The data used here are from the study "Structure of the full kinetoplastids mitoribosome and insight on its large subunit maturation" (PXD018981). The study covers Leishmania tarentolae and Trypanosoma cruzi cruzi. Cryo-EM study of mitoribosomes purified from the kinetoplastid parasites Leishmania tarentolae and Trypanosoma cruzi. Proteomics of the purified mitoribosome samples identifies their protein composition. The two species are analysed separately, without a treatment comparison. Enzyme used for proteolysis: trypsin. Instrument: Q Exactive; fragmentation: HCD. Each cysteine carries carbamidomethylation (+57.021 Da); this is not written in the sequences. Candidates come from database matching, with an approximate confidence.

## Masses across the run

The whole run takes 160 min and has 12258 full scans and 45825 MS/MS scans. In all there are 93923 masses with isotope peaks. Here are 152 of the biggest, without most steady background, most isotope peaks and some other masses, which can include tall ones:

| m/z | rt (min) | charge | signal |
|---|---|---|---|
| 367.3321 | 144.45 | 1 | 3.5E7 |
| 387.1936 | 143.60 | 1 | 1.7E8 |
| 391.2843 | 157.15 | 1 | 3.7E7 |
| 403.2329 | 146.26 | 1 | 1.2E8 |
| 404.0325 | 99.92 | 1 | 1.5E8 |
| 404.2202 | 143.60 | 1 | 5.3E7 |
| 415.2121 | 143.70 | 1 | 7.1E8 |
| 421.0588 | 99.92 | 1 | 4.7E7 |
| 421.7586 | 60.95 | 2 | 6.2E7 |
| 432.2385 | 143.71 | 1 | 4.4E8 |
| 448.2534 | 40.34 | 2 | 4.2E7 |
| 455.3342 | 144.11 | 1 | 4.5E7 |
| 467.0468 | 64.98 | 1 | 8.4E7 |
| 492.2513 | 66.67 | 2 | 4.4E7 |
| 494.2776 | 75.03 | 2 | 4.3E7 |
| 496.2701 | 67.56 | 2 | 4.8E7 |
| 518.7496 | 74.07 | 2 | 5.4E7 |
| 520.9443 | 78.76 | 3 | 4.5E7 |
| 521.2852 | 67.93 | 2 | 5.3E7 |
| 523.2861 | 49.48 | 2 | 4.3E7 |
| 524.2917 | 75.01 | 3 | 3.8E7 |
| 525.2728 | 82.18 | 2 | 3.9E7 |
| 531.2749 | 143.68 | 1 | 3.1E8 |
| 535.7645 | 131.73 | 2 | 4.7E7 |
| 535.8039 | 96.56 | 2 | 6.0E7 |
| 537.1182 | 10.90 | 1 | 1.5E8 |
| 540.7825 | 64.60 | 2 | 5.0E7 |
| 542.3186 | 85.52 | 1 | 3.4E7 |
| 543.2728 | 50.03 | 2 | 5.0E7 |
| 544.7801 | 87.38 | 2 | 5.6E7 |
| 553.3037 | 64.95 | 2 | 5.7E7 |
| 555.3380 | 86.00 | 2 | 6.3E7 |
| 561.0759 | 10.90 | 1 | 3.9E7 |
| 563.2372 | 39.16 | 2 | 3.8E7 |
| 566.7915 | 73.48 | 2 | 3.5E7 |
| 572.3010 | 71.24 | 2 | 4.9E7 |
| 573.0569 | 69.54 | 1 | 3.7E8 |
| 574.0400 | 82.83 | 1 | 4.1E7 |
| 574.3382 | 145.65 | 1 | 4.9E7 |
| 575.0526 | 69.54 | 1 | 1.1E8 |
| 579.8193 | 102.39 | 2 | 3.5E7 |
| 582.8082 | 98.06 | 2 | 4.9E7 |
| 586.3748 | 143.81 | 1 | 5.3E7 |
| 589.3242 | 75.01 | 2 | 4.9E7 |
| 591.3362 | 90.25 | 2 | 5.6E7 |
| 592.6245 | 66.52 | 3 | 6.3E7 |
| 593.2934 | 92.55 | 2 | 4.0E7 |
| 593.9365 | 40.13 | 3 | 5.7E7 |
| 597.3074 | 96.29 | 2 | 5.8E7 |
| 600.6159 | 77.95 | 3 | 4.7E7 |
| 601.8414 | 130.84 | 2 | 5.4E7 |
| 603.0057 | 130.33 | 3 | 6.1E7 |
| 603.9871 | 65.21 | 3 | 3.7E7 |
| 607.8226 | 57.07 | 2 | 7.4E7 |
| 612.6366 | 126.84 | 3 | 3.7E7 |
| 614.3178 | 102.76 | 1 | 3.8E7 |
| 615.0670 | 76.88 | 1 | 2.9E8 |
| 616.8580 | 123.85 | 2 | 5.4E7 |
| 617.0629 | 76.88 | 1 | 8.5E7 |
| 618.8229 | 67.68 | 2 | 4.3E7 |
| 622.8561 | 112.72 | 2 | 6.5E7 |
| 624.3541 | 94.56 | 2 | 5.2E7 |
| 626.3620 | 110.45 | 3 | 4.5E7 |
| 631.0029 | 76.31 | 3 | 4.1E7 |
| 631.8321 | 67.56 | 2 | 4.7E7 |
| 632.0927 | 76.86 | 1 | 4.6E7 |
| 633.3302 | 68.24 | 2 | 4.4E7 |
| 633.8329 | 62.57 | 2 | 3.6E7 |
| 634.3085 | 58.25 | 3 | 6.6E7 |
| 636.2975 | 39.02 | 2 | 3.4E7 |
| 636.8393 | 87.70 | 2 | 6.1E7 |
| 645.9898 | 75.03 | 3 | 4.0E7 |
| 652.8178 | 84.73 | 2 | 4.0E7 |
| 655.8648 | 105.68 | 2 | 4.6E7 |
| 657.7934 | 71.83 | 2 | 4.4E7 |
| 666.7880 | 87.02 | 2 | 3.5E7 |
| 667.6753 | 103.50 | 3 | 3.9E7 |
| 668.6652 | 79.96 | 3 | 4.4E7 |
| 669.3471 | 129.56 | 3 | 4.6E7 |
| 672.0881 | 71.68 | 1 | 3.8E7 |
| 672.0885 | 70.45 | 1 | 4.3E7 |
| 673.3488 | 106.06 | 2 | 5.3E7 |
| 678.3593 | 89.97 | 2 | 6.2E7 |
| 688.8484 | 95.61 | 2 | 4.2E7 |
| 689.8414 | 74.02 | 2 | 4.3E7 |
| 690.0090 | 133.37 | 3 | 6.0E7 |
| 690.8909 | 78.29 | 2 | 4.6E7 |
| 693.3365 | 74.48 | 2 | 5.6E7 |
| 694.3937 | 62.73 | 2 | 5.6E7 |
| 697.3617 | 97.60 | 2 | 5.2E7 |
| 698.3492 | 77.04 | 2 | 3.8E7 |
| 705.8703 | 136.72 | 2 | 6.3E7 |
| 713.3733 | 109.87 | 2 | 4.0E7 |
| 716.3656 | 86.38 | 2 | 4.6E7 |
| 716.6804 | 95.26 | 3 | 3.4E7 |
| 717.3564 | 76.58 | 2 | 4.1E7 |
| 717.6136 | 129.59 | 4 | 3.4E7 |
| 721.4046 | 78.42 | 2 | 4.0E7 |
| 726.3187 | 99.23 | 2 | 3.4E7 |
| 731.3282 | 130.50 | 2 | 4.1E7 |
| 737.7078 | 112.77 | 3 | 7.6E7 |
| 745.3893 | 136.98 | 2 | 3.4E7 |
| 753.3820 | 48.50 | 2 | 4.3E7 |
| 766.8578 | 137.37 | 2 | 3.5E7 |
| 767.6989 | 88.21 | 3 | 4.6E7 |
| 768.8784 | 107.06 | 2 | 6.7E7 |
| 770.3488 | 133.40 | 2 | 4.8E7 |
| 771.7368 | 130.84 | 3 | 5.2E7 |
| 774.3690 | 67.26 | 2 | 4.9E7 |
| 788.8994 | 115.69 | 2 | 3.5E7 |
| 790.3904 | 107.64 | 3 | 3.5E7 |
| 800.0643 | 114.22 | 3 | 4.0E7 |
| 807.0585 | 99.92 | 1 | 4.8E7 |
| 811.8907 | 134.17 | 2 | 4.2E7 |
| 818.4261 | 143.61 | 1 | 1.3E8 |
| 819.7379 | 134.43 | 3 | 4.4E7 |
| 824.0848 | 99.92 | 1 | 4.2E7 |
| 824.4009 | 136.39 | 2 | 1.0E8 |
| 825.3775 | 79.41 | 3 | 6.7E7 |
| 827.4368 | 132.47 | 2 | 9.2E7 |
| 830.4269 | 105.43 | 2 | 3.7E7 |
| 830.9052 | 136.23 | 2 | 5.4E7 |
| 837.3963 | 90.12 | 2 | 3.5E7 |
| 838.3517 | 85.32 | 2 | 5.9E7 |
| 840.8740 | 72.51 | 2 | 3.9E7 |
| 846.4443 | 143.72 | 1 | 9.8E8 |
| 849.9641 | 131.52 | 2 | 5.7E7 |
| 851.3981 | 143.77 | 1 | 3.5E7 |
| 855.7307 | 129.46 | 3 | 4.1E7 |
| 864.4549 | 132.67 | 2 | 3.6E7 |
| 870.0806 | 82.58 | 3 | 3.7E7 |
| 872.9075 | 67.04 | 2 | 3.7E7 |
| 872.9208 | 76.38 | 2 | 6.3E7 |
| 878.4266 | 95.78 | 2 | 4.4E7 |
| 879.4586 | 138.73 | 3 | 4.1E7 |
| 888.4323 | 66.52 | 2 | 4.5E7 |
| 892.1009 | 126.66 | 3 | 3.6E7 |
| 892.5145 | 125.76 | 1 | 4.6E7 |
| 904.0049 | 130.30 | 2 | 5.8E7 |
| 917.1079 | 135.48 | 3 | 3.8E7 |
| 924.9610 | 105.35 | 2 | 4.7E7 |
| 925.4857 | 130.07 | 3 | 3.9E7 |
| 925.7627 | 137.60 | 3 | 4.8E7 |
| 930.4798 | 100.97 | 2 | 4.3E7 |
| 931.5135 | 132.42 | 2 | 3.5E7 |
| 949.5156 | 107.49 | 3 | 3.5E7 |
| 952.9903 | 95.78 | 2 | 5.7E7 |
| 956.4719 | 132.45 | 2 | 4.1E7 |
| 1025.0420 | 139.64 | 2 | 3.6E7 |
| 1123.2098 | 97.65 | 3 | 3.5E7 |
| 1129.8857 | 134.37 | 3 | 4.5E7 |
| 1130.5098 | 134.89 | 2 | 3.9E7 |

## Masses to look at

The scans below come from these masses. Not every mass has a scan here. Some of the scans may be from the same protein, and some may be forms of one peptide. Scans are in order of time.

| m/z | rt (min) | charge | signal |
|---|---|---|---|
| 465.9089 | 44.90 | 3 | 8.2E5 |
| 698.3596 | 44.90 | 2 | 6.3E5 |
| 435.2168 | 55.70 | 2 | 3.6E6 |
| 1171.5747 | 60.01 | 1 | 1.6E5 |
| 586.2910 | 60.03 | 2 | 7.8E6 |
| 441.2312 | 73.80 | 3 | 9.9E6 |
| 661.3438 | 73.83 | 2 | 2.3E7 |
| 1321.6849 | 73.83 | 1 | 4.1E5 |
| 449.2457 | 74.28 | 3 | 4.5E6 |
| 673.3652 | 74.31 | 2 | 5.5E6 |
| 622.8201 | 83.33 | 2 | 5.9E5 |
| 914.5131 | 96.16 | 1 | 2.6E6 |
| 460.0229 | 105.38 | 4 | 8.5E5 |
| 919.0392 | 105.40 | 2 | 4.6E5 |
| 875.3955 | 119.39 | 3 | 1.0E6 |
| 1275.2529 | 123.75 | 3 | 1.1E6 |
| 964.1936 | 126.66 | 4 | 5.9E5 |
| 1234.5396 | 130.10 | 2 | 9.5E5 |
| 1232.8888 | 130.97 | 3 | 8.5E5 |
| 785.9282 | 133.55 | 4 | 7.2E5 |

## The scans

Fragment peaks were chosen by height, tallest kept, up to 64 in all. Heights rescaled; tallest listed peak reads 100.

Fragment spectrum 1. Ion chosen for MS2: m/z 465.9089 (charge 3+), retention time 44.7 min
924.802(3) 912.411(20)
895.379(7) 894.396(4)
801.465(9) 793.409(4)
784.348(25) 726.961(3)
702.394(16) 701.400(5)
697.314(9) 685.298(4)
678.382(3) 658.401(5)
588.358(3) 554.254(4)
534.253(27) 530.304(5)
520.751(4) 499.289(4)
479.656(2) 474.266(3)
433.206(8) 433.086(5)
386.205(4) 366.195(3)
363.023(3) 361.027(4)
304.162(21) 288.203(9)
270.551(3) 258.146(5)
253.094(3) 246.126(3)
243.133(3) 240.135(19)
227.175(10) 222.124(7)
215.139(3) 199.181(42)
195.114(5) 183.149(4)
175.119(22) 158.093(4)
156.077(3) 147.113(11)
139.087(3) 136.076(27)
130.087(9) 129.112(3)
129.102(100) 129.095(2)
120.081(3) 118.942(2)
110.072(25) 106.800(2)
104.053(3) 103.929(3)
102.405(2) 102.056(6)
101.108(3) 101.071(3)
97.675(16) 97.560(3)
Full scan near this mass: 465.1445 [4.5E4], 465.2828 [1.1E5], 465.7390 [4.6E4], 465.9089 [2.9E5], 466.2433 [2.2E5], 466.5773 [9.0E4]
Top candidate: LLEKQSYTEER, probability 99%
From: Ribosomal protein L9 domain-containing protein (LtaPh_0802300, A0A640K9C0)
Assignments:
  101.071 immonium Q
  101.108 immonium K
  102.056 immonium E
  129.112 immonium R
  136.076 immonium Y
  158.093 y1-NH3
  175.119 y1
  199.181 a2
  227.175 b2
  304.162 y2
  386.205 int EKQ
  433.206 y3
  499.289 int LEKQ
  520.751 y8++
  534.253 y4
  697.314 y5
  784.348 y6
  894.396 y7-H2O
  895.379 y7-NH3
  912.411 y7

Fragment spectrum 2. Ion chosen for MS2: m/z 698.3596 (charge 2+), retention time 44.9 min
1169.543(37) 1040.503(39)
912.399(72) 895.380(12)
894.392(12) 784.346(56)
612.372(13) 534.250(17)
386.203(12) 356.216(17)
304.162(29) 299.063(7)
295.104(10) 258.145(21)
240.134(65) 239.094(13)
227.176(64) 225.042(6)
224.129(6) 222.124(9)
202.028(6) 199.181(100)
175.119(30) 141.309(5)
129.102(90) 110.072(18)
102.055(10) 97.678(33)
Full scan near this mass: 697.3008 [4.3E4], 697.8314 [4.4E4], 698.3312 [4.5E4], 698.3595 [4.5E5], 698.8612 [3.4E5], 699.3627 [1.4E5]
Same neutral mass as scan 1, at another charge and at about the same time. Recurring here: that scan's b2, y1, y2, y4, y6 and y7.
Top candidate: LLEKQSYTEER, probability 99%
From: Ribosomal protein L9 domain-containing protein (LtaPh_0802300, A0A640K9C0)
Assignments:
  102.055 immonium E
  175.119 y1
  199.181 a2
  227.176 b2
  240.134 int EK-H2O
  258.145 int EK
  304.162 y2
  356.216 b3
  386.203 int EKQ
  534.250 y4
  612.372 b5
  784.346 y6
  894.392 y7-H2O
  895.380 y7-NH3
  912.399 y7
  1040.503 y8
  1169.543 y9

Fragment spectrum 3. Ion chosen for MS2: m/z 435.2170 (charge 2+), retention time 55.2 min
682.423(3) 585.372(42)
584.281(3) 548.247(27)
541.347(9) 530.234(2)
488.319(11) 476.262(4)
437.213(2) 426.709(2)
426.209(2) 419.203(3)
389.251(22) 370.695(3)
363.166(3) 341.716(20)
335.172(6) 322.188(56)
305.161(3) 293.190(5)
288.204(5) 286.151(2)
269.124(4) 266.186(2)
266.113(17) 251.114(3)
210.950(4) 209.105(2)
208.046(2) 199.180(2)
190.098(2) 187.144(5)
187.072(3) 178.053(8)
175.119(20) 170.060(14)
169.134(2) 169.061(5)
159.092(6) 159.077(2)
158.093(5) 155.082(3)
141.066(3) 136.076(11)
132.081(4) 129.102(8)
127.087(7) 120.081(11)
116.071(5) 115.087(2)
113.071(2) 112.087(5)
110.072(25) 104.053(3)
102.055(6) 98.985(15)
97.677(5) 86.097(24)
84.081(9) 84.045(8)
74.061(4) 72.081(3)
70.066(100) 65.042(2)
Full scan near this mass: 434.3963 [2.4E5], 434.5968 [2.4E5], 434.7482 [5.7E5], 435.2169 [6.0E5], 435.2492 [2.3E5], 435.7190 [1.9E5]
Top candidate: TPPHDFR, probability 90%
From: Uncharacterized protein (Tc00.1047053503587.6, Q4DC33, Trypanosoma cruzi)
Assignments:
  70.066 immonium P
  74.061 a1
  110.072 immonium H
  112.087 immonium R-NH3
  120.081 immonium F
  158.093 y1-NH3
  175.119 y1
  305.161 y2-NH3
  322.188 y2
  419.203 y3-H2O
  426.209 p-H2O++
  426.709 p-NH3++
  437.213 y3
  530.234 b5-H2O
  548.247 b5
Probable second peptide in the scan: EGPPVTLR/2 at m/z 434.75, with b2 187.072, y2 288.204, y3 389.251, y4 488.319, y5 585.372, y6 682.423

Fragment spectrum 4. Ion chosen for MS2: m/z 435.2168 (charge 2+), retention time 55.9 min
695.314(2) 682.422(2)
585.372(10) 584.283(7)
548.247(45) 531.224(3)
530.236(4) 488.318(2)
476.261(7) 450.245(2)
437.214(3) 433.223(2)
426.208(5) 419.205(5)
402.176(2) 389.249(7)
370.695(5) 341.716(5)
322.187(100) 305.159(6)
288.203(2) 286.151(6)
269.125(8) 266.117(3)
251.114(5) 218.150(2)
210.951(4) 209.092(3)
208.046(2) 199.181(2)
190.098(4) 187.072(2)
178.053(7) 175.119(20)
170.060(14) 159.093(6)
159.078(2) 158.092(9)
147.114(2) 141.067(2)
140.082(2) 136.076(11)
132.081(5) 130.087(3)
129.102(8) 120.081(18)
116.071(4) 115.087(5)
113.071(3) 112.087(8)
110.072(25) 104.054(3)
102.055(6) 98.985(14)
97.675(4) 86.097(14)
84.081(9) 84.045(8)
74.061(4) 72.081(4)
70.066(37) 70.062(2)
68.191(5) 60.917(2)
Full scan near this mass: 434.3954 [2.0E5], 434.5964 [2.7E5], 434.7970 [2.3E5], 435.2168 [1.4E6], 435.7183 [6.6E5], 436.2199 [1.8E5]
Same precursor as scan 3. Recurring here: scan 3's b5, y1, y2 and y3.
Top candidate: TPPHDFR, probability 85%
From: Uncharacterized protein (Tc00.1047053503587.6, Q4DC33, Trypanosoma cruzi)
Assignments:
  70.066 immonium P
  74.061 a1
  110.072 immonium H
  112.087 immonium R-NH3
  120.081 immonium F
  158.092 y1-NH3
  175.119 y1
  305.159 y2-NH3
  322.187 y2
  419.205 y3-H2O
  426.208 p-H2O++
  433.223 b4
  437.214 y3
  530.236 b5-H2O
  548.247 b5
  695.314 b6

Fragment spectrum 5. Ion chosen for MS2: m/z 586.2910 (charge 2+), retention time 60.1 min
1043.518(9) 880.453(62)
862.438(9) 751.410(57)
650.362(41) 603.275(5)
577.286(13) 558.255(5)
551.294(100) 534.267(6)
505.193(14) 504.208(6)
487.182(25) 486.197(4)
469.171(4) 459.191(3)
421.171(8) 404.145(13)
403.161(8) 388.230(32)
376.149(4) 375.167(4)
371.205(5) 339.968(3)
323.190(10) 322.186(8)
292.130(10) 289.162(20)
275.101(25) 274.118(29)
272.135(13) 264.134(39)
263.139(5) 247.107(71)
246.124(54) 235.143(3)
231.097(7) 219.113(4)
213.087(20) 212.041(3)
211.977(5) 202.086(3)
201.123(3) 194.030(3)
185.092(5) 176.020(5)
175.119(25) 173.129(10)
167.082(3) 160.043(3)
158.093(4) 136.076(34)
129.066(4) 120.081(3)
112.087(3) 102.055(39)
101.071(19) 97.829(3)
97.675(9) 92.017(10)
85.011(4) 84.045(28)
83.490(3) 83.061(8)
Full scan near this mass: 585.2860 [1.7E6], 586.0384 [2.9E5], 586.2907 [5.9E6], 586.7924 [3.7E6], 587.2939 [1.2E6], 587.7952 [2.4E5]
Top candidate: QYETVYVNR, probability 99%
From: Ribosomal protein L9 domain-containing protein (LtaPh_0802300, A0A640K9C0)
Assignments:
  84.045 immonium E-H2O
  101.071 a1
  102.055 immonium E
  112.087 immonium R-NH3
  136.076 immonium Y
  158.093 y1-NH3
  173.129 int TV-CO
  175.119 y1
  201.123 int TV
  213.087 int ET-H2O
  231.097 int ET
  235.143 int VY-CO
  263.139 int VY
  264.134 a2
  272.135 y2-NH3
  274.118 b2-H2O
  275.101 b2-NH3
  289.162 y2
  292.130 b2
  371.205 y3-NH3
  388.230 y3
  403.161 b3-H2O
  404.145 b3-NH3
  421.171 b3
  504.208 b4-H2O
  505.193 b4-NH3
  534.267 y4-NH3
  551.294 y4
  577.286 p-H2O++
  603.275 b5-H2O
  650.362 y5
  751.410 y6
  862.438 y7-H2O
  880.453 y7
  1043.518 y8

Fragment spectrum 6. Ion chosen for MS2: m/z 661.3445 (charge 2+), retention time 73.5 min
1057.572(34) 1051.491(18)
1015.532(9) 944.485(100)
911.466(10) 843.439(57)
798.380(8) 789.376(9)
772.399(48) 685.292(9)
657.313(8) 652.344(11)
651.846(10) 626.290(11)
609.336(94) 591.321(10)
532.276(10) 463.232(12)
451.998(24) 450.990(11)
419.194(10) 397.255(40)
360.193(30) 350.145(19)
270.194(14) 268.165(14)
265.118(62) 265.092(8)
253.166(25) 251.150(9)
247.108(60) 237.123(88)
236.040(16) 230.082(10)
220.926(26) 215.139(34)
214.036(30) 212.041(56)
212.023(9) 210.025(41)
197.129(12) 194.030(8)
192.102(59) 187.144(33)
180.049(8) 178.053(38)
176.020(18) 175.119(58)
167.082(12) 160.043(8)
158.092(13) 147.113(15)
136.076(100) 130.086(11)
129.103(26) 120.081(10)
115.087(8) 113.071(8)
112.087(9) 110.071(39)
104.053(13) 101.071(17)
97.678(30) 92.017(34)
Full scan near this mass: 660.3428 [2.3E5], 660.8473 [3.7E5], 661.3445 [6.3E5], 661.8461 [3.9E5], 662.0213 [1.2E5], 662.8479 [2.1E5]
Top candidate: YTITAYPDHIK, probability 99%
From: Ribosomal protein L9 domain-containing protein (LtaPh_0802300, A0A640K9C0)
Assignments:
  110.071 immonium H
  129.103 y1-H2O
  130.086 y1-NH3
  136.076 immonium Y
  147.113 y1
  187.144 int TI-CO
  197.129 int TI-H2O
  215.139 int TI
  237.123 a2
  247.108 b2-H2O
  251.150 int HI
  265.118 b2
  350.145 int PDH
  360.193 b3-H2O
  397.255 y3
  463.232 int PDHI
  532.276 b5-H2O
  591.321 y5-H2O
  609.336 y5
  652.344 p-H2O++
  772.399 y6
  843.439 y7
  944.485 y8
  1057.572 y9

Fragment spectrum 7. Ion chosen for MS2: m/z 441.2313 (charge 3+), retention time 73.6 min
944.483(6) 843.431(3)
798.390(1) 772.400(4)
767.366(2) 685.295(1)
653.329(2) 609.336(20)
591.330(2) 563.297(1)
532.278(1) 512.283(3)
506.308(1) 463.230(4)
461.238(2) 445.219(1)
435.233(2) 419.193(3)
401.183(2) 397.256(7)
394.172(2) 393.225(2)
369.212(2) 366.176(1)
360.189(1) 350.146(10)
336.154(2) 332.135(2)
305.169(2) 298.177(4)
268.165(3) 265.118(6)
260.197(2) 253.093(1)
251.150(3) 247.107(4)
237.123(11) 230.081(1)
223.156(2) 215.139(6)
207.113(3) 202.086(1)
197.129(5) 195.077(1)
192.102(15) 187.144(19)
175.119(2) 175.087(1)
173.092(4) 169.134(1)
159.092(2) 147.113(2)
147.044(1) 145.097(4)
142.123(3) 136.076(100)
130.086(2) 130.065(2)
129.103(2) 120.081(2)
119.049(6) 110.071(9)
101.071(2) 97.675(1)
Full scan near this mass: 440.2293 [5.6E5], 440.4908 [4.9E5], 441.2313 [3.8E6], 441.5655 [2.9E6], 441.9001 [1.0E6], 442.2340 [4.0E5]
The same neutral mass as scan 6, in a different charge state and at about the same time. Recurring here: that scan's b2, y1, y3, y5, y6, y7 and y8.
Top candidate: YTITAYPDHIK, probability 99%
From: Ribosomal protein L9 domain-containing protein (LtaPh_0802300, A0A640K9C0)
Assignments:
  110.071 immonium H
  129.103 y1-H2O
  130.086 y1-NH3
  136.076 immonium Y
  145.097 int TA-CO
  147.113 y1
  173.092 int TA
  187.144 int TI-CO
  197.129 int TI-H2O
  215.139 int TI
  223.156 int HI-CO
  237.123 a2
  247.107 b2-H2O
  251.150 int HI
  253.093 int DH
  260.197 y2
  265.118 b2
  305.169 y5++
  336.154 int TAY
  350.146 int PDH
  360.189 b3-H2O
  366.176 int DHI
  397.256 y3
  461.238 b4-H2O
  463.230 int PDHI
  512.283 y4
  532.278 b5-H2O
  591.330 y5-H2O
  609.336 y5
  772.400 y6
  843.431 y7
  944.483 y8

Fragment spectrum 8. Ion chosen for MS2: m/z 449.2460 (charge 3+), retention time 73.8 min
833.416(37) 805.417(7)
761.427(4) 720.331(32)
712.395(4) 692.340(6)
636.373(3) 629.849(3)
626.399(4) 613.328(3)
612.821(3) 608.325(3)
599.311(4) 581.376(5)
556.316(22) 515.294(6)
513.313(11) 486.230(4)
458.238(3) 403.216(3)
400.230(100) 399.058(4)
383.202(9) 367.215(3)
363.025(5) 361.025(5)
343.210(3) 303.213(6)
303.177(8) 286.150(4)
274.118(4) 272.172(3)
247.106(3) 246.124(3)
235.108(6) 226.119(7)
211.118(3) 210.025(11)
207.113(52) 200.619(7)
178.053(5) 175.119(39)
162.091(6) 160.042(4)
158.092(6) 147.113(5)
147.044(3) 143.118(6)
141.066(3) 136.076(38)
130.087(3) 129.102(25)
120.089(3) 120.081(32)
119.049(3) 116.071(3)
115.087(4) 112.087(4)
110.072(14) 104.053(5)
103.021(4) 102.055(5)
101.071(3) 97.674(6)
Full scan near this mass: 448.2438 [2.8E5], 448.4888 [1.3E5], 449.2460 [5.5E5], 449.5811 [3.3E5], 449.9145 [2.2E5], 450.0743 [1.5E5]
Top candidate: SFAREELLPQR, probability 99%
From: Ribosomal protein L9 domain-containing protein (LtaPh_0802300, A0A640K9C0)
Assignments:
  101.071 immonium Q
  102.055 immonium E
  112.087 immonium R-NH3
  120.081 immonium F
  158.092 y1-NH3
  175.119 y1
  200.619 y3++
  207.113 a2
  226.119 int PQ
  235.108 b2
  286.150 y2-NH3
  303.177 y2
  383.202 y3-NH3
  400.230 y3
  486.230 int AREE
  513.313 y4
  556.316 y9++
  626.399 y5
  629.849 y10++
  692.340 a6
  720.331 b6
  805.417 a7
  833.416 b7

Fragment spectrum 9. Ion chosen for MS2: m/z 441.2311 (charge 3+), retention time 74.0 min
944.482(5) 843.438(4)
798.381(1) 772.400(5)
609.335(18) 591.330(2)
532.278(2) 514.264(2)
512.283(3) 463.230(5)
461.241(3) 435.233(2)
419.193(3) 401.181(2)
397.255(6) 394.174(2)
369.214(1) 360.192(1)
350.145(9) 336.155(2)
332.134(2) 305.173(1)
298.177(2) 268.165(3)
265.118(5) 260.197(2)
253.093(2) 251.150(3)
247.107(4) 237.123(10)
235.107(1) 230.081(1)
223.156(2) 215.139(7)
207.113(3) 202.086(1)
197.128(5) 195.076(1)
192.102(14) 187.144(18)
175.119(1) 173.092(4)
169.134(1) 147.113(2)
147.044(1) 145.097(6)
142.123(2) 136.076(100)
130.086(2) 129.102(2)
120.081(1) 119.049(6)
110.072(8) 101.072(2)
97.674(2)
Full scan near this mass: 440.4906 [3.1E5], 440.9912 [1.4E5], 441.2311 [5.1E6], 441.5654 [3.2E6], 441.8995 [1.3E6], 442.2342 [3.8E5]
The same precursor as scan 7 and at about the same time. Recurring here: that scan's y2, y3, y4, y5, y5++, y6, y7 and y8.
Top candidate: YTITAYPDHIK, probability 99%
From: Ribosomal protein L9 domain-containing protein (LtaPh_0802300, A0A640K9C0)
Assignments:
  110.072 immonium H
  129.102 y1-H2O
  130.086 y1-NH3
  136.076 immonium Y
  145.097 int TA-CO
  147.113 y1
  173.092 int TA
  187.144 int TI-CO
  197.128 int TI-H2O
  207.113 int AY-CO
  215.139 int TI
  223.156 int HI-CO
  235.107 int AY
  237.123 a2
  247.107 b2-H2O
  251.150 int HI
  253.093 int DH
  260.197 y2
  265.118 b2
  305.173 y5++
  336.155 int TAY
  350.145 int PDH
  360.192 b3-H2O
  397.255 y3
  461.241 b4-H2O
  463.230 int PDHI
  512.283 y4
  532.278 b5-H2O
  591.330 y5-H2O
  609.335 y5
  772.400 y6
  843.438 y7
  944.482 y8

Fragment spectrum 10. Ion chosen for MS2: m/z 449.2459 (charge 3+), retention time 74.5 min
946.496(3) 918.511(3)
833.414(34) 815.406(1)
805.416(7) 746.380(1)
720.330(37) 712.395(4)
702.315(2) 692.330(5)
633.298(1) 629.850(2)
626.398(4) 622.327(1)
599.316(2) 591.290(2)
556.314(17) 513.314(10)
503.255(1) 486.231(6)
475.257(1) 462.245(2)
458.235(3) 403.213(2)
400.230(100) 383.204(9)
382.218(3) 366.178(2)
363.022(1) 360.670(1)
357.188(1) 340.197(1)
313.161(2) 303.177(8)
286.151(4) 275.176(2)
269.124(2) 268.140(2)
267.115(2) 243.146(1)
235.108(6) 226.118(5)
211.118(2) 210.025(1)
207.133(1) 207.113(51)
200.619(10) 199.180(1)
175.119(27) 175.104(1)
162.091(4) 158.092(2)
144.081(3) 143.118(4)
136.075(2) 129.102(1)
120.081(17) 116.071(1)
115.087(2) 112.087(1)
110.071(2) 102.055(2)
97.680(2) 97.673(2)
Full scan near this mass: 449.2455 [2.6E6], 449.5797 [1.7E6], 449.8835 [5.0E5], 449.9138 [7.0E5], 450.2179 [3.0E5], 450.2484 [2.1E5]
Same precursor as scan 8. Recurring here: scan 8's y1, y2, y3, y3++, y4, y5, y9++ and y10++.
Top candidate: SFAREELLPQR, probability 99%
From: Ribosomal protein L9 domain-containing protein (LtaPh_0802300, A0A640K9C0)
Assignments:
  102.055 immonium E
  112.087 immonium R-NH3
  120.081 immonium F
  158.092 y1-NH3
  175.119 y1
  200.619 y3++
  207.113 a2
  226.118 int PQ
  235.108 b2
  286.151 y2-NH3
  303.177 y2
  357.188 int ARE
  360.670 b6++
  382.218 y3-H2O
  383.204 y3-NH3
  400.230 y3
  462.245 b4
  486.231 int AREE
  513.314 y4
  556.314 y9++
  591.290 b5
  626.398 y5
  629.850 y10++
  702.315 b6-H2O
  720.330 b6
  805.416 a7
  815.406 b7-H2O
  833.414 b7
  946.496 b8

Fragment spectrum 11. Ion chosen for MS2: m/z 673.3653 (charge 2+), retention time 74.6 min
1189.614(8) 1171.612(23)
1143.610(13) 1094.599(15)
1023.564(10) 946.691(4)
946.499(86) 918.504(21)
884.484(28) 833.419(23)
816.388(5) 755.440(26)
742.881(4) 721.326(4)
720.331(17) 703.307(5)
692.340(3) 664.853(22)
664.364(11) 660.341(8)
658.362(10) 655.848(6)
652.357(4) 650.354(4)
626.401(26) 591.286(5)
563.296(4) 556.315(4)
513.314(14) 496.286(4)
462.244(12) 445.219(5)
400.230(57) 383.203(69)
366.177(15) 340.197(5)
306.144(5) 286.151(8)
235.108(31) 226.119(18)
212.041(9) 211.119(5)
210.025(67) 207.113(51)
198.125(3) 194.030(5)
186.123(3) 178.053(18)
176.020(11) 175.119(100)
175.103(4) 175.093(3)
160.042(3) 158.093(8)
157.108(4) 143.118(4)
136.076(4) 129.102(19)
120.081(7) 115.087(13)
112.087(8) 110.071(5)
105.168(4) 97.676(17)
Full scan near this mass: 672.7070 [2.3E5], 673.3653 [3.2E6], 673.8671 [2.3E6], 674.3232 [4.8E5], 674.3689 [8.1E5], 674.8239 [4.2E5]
Same neutral mass as scan 8, at another charge. Shared peaks include that scan's b2, b6, b7, y1, y3, y4, y5 and y9++.
Top candidate: SFAREELLPQR, probability 99%
From: Ribosomal protein L9 domain-containing protein (LtaPh_0802300, A0A640K9C0)
Assignments:
  112.087 immonium R-NH3
  120.081 immonium F
  157.108 y1-H2O
  158.093 y1-NH3
  175.119 y1
  198.125 int PQ-CO
  207.113 a2
  226.119 int PQ
  235.108 b2
  286.151 y2-NH3
  306.144 b3
  383.203 y3-NH3
  400.230 y3
  445.219 b4-NH3
  462.244 b4
  496.286 y4-NH3
  513.314 y4
  556.315 y9++
  563.296 a5
  591.286 b5
  626.401 y5
  664.364 p-H2O++
  664.853 p-NH3++
  692.340 a6
  703.307 b6-NH3
  720.331 b6
  755.440 y6
  816.388 b7-NH3
  833.419 b7
  884.484 y7
  918.504 a8
  946.499 b8
  1023.564 y8-NH3
  1094.599 y9-NH3
  1143.610 a10
  1171.612 b10

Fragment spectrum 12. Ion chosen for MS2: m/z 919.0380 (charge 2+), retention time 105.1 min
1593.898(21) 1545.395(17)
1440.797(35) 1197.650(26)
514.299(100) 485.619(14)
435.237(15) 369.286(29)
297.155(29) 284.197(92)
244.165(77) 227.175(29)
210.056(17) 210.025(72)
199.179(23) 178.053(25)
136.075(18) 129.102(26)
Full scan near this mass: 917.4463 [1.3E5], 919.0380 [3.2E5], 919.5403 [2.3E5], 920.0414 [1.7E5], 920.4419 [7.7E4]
Top candidate: LLGLPVVNHSIHAEIPK, probability 90%
From: Ribosomal protein L9 domain-containing protein (LtaPh_0802300, A0A640K9C0)
Assignments:
  129.102 y1-H2O
  199.179 a2
  227.175 b2
  244.165 y2
  284.197 b3
  1440.797 y13
  1593.898 b15

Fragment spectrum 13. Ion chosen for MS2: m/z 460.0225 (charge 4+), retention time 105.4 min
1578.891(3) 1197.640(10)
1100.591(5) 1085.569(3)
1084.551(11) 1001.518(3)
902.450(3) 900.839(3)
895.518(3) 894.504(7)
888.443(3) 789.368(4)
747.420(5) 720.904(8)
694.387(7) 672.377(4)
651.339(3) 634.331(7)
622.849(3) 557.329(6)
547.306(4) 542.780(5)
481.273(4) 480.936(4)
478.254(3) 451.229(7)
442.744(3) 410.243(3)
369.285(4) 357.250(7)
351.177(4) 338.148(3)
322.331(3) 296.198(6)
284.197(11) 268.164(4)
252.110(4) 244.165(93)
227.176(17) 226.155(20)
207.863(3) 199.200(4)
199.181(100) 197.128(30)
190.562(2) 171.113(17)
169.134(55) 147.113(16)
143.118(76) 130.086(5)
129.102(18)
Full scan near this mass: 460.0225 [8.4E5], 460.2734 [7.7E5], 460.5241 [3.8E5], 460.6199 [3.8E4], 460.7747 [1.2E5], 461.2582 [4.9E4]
Same neutral mass as scan 12, in a different charge state and at about the same time. The peaks in common include scan 12's b2, b3 and y2.
Top candidate: LLGLPVVNHSIHAEIPK, probability 99%
From: Ribosomal protein L9 domain-containing protein (LtaPh_0802300, A0A640K9C0)
Assignments:
  129.102 y1-H2O
  130.086 y1-NH3
  143.118 int LG-CO
  147.113 y1
  169.134 int PV-CO
  171.113 int LG
  197.128 int PV
  199.181 a2
  226.155 y2-H2O
  227.176 b2
  244.165 y2
  252.110 int NH
  268.164 int GLP
  284.197 b3
  296.198 int PVV
  338.148 int HAE
  351.177 int VNH
  357.250 y3
  410.243 int PVVN
  451.229 int IHAE
  480.936 y13+++
  481.273 y13+++ M+1
  557.329 y5
  634.331 int PVVNHS
  672.377 y12++
  694.387 y6
  720.904 y13++
  894.504 y8

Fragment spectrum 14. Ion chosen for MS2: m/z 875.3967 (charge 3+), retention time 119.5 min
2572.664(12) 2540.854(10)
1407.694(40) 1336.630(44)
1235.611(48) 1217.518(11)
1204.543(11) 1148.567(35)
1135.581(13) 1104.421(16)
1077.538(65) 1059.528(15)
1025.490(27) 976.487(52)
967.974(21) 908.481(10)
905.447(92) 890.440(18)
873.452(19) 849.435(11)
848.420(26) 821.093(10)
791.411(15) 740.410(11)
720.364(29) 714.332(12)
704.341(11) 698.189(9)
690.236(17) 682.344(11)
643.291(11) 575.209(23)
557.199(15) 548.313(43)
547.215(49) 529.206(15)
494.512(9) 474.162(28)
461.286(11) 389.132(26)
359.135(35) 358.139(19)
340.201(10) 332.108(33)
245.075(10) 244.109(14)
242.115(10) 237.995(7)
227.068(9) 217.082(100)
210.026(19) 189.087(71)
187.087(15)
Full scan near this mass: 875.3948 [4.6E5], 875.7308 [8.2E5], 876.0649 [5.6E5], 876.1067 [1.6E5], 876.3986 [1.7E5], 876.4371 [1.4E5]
Top candidate: SEDGWDGVEELATSATAGGAGDSSAKR, probability 99%
From: Ribosomal protein L9 domain-containing protein (LtaPh_0802300, A0A640K9C0)
Assignments:
  189.087 a2
  217.082 b2
  227.068 int ED-H2O
  244.109 int GW
  245.075 int ED
  332.108 b3
  359.135 int DGW
  389.132 b4
  461.286 y4
  474.162 int DGWD
  547.215 a5
  548.313 y5
  557.199 b5-H2O
  575.209 b5
  690.236 b6
  704.341 y16++
  720.364 y7
  791.411 y8
  848.420 y9
  905.447 y10
  967.974 y21++
  976.487 y11
  1025.490 y22++
  1059.528 y12-H2O
  1077.538 y12
  1104.421 b10
  1148.567 y13
  1204.543 y25++
  1217.518 b11
  1235.611 y14
  1336.630 y15
  1407.694 y16

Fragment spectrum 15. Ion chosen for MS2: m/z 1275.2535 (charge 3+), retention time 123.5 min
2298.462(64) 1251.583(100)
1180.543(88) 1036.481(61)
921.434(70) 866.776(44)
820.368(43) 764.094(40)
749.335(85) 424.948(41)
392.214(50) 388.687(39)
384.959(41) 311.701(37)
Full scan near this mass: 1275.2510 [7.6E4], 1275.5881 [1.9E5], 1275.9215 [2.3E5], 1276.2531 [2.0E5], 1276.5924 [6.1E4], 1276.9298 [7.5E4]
Top candidate: KYEAGPPELQDKSEDGWDGVEELATSATAGGAGDSSAK, probability 60%
From: Ribosomal protein L9 domain-containing protein (LtaPh_0802300, A0A640K9C0), if the peptide is right
Assignments:
  392.214 y4
  749.335 y9
  820.368 y10
  921.434 y11
  1180.543 y14
  1251.583 y15

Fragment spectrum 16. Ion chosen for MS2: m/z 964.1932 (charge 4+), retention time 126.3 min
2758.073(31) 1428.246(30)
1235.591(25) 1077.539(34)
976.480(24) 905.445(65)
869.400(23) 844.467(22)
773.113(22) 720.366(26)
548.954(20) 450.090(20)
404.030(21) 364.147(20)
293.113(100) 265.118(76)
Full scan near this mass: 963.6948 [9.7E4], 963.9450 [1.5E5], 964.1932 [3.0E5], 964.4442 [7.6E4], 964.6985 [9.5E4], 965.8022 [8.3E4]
Top candidate: YEAGPPELQDKSEDGWDGVEELATSATAGGAGDSSAKR selected as M+2, probability 60%
From: Ribosomal protein L9 domain-containing protein (LtaPh_0802300, A0A640K9C0), if the peptide is right
Assignments:
  265.118 a2
  293.113 b2
  364.147 b3
  720.366 y7
  905.445 y10
  976.480 y11
  1077.539 y12
  1235.591 y14

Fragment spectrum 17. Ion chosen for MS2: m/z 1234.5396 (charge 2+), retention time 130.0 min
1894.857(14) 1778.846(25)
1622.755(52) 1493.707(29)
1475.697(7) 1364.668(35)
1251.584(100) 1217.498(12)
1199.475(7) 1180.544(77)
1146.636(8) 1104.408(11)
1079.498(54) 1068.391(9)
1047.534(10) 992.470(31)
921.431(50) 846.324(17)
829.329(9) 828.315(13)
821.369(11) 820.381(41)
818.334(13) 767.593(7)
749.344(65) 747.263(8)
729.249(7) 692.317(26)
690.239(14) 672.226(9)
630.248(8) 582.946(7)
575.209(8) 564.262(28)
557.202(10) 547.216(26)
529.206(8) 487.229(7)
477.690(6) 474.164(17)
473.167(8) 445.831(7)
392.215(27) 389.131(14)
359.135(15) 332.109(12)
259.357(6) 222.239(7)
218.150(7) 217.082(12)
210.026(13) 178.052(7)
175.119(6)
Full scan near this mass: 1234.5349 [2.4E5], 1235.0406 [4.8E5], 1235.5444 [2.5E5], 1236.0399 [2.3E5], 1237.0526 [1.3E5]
Relative to scan 14, this peptide measures about 156.10 Da lighter. Recurring here: that scan's b2, b3, b4, b5, b6, b10 and b11. Shifted by that mass: scan 14's y5 to 392.215 (y4 here), y7 to 564.262 (y6 here), y9 to 692.317 (y8 here), y10 to 749.344 (y9 here), y11 to 820.381 (y10 here).
Top candidate: SEDGWDGVEELATSATAGGAGDSSAK, probability 99%
From: Ribosomal protein L9 domain-containing protein (LtaPh_0802300, A0A640K9C0)
Assignments:
  217.082 b2
  218.150 y2
  332.109 b3
  359.135 int DGW
  389.131 b4
  392.215 y4
  474.164 int DGWD
  547.216 a5
  557.202 b5-H2O
  564.262 y6
  575.209 b5
  672.226 b6-H2O
  690.239 b6
  692.317 y8
  729.249 b7-H2O
  747.263 b7
  749.344 y9
  818.334 a8
  820.381 y10
  828.315 b8-H2O
  846.324 b8
  921.431 y11
  992.470 y12
  1079.498 y13
  1104.408 b10
  1180.544 y14
  1199.475 b11-H2O
  1217.498 b11
  1251.584 y15
  1364.668 y16
  1475.697 y17-H2O
  1493.707 y17
  1622.755 y18
  1778.846 y20

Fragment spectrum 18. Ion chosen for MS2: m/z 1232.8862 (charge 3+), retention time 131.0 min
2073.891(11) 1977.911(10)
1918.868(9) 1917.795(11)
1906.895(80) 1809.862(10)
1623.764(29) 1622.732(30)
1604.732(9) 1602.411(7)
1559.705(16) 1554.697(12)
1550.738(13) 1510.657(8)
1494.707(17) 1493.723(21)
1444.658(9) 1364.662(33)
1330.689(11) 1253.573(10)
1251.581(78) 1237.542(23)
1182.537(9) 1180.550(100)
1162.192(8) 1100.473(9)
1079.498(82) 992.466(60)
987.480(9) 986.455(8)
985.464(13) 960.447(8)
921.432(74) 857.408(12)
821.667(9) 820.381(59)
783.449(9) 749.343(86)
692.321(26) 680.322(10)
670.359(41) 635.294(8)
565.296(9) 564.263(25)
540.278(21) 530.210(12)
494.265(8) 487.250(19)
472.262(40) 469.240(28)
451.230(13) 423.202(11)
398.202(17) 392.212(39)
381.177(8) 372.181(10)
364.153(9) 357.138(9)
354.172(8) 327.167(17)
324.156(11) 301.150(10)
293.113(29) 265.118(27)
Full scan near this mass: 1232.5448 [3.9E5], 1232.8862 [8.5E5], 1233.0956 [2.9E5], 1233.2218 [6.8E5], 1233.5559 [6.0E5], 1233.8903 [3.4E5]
Top candidate: YEAGPPELQDKSEDGWDGVEELATSATAGGAGDSSAK selected as M+1, probability 99%
From: Ribosomal protein L9 domain-containing protein (LtaPh_0802300, A0A640K9C0)
Assignments:
  265.118 a2
  293.113 b2
  301.150 int ATAG
  324.156 int PPE
  364.153 b3
  381.177 int GPPE
  392.212 y4
  564.263 y6
  565.296 int PPELQ
  635.294 y7
  680.322 int PPELQD
  692.321 y8
  749.343 y9
  820.381 y10
  857.408 b8
  921.432 y11
  985.464 b9
  992.466 y12
  1079.498 y13
  1100.473 b10
  1180.550 y14
  1251.581 y15
  1364.662 y16
  1444.658 b13
  1493.723 y17
  1559.705 b14
  1604.732 y18-H2O
  1622.732 y18
  1917.795 b17
  2073.891 b19

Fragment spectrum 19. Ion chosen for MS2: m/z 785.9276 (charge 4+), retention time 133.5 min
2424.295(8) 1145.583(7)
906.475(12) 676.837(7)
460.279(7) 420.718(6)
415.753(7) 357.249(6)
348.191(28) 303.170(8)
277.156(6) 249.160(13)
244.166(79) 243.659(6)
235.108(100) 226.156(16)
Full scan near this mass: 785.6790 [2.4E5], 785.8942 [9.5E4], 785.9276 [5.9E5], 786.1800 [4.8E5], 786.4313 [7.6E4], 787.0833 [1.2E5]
Top candidate: YAIYATEEAYKLLGLPVVNHSIHAEIPK selected as M+1, probability 60%
From: Ribosomal protein L9 domain-containing protein (LtaPh_0802300, A0A640K9C0), if the peptide is right
Assignments:
  226.156 y2-H2O
  235.108 b2
  244.166 y2
  249.160 int IY-CO
  277.156 int IY
  348.191 b3
  357.249 y3

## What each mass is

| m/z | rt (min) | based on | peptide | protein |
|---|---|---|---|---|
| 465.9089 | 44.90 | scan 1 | LLEKQSYTEER | Ribosomal protein L9 domain-containing protein (A0A640K9C0) |
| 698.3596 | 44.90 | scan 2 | LLEKQSYTEER | Ribosomal protein L9 domain-containing protein (A0A640K9C0) |
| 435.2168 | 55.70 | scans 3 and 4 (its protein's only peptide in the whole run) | TPPHDFR | Uncharacterized protein (Q4DC33) (rests on one peptide) |
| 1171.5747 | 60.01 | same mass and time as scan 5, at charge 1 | QYETVYVNR | Ribosomal protein L9 domain-containing protein (A0A640K9C0) |
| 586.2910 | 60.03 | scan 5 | QYETVYVNR | Ribosomal protein L9 domain-containing protein (A0A640K9C0) |
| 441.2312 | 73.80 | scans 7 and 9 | YTITAYPDHIK | Ribosomal protein L9 domain-containing protein (A0A640K9C0) |
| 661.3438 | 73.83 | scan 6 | YTITAYPDHIK | Ribosomal protein L9 domain-containing protein (A0A640K9C0) |
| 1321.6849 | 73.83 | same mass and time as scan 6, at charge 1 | YTITAYPDHIK | Ribosomal protein L9 domain-containing protein (A0A640K9C0) |
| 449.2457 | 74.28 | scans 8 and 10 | SFAREELLPQR | Ribosomal protein L9 domain-containing protein (A0A640K9C0) |
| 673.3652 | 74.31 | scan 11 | SFAREELLPQR | Ribosomal protein L9 domain-containing protein (A0A640K9C0) |
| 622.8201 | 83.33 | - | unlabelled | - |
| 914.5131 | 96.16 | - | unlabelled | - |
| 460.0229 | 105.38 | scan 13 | LLGLPVVNHSIHAEIPK | Ribosomal protein L9 domain-containing protein (A0A640K9C0) |
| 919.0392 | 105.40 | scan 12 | LLGLPVVNHSIHAEIPK | Ribosomal protein L9 domain-containing protein (A0A640K9C0) |
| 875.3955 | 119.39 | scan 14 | SEDGWDGVEELATSATAGGAGDSSAKR | Ribosomal protein L9 domain-containing protein (A0A640K9C0) |
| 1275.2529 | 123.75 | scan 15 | KYEAGPPELQDKSEDGWDGVEELATSATAGGAGDSSAK (uncertain) | Ribosomal protein L9 domain-containing protein (A0A640K9C0), if the peptide is right |
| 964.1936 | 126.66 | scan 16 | YEAGPPELQDKSEDGWDGVEELATSATAGGAGDSSAKR selected as M+2 (uncertain) | Ribosomal protein L9 domain-containing protein (A0A640K9C0), if the peptide is right |
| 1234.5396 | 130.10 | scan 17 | SEDGWDGVEELATSATAGGAGDSSAK | Ribosomal protein L9 domain-containing protein (A0A640K9C0) |
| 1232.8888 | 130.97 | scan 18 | YEAGPPELQDKSEDGWDGVEELATSATAGGAGDSSAK selected as M+1 | Ribosomal protein L9 domain-containing protein (A0A640K9C0) |
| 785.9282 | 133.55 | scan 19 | YAIYATEEAYKLLGLPVVNHSIHAEIPK selected as M+1 (uncertain) | Ribosomal protein L9 domain-containing protein (A0A640K9C0), if the peptide is right |

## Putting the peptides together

- Scans 1, 2, 5, 6, 7, 8, 9, 10, 11, 12, 13, 14, 17 and 18: 8 peptides of Ribosomal protein L9 domain-containing protein (LtaPh_0802300, A0A640K9C0). These scans cover residues 85-95, 133-152, 164-180, 188-198 and 210-247 of its 262 residues. Scans 15, 16 and 19 may belong here too.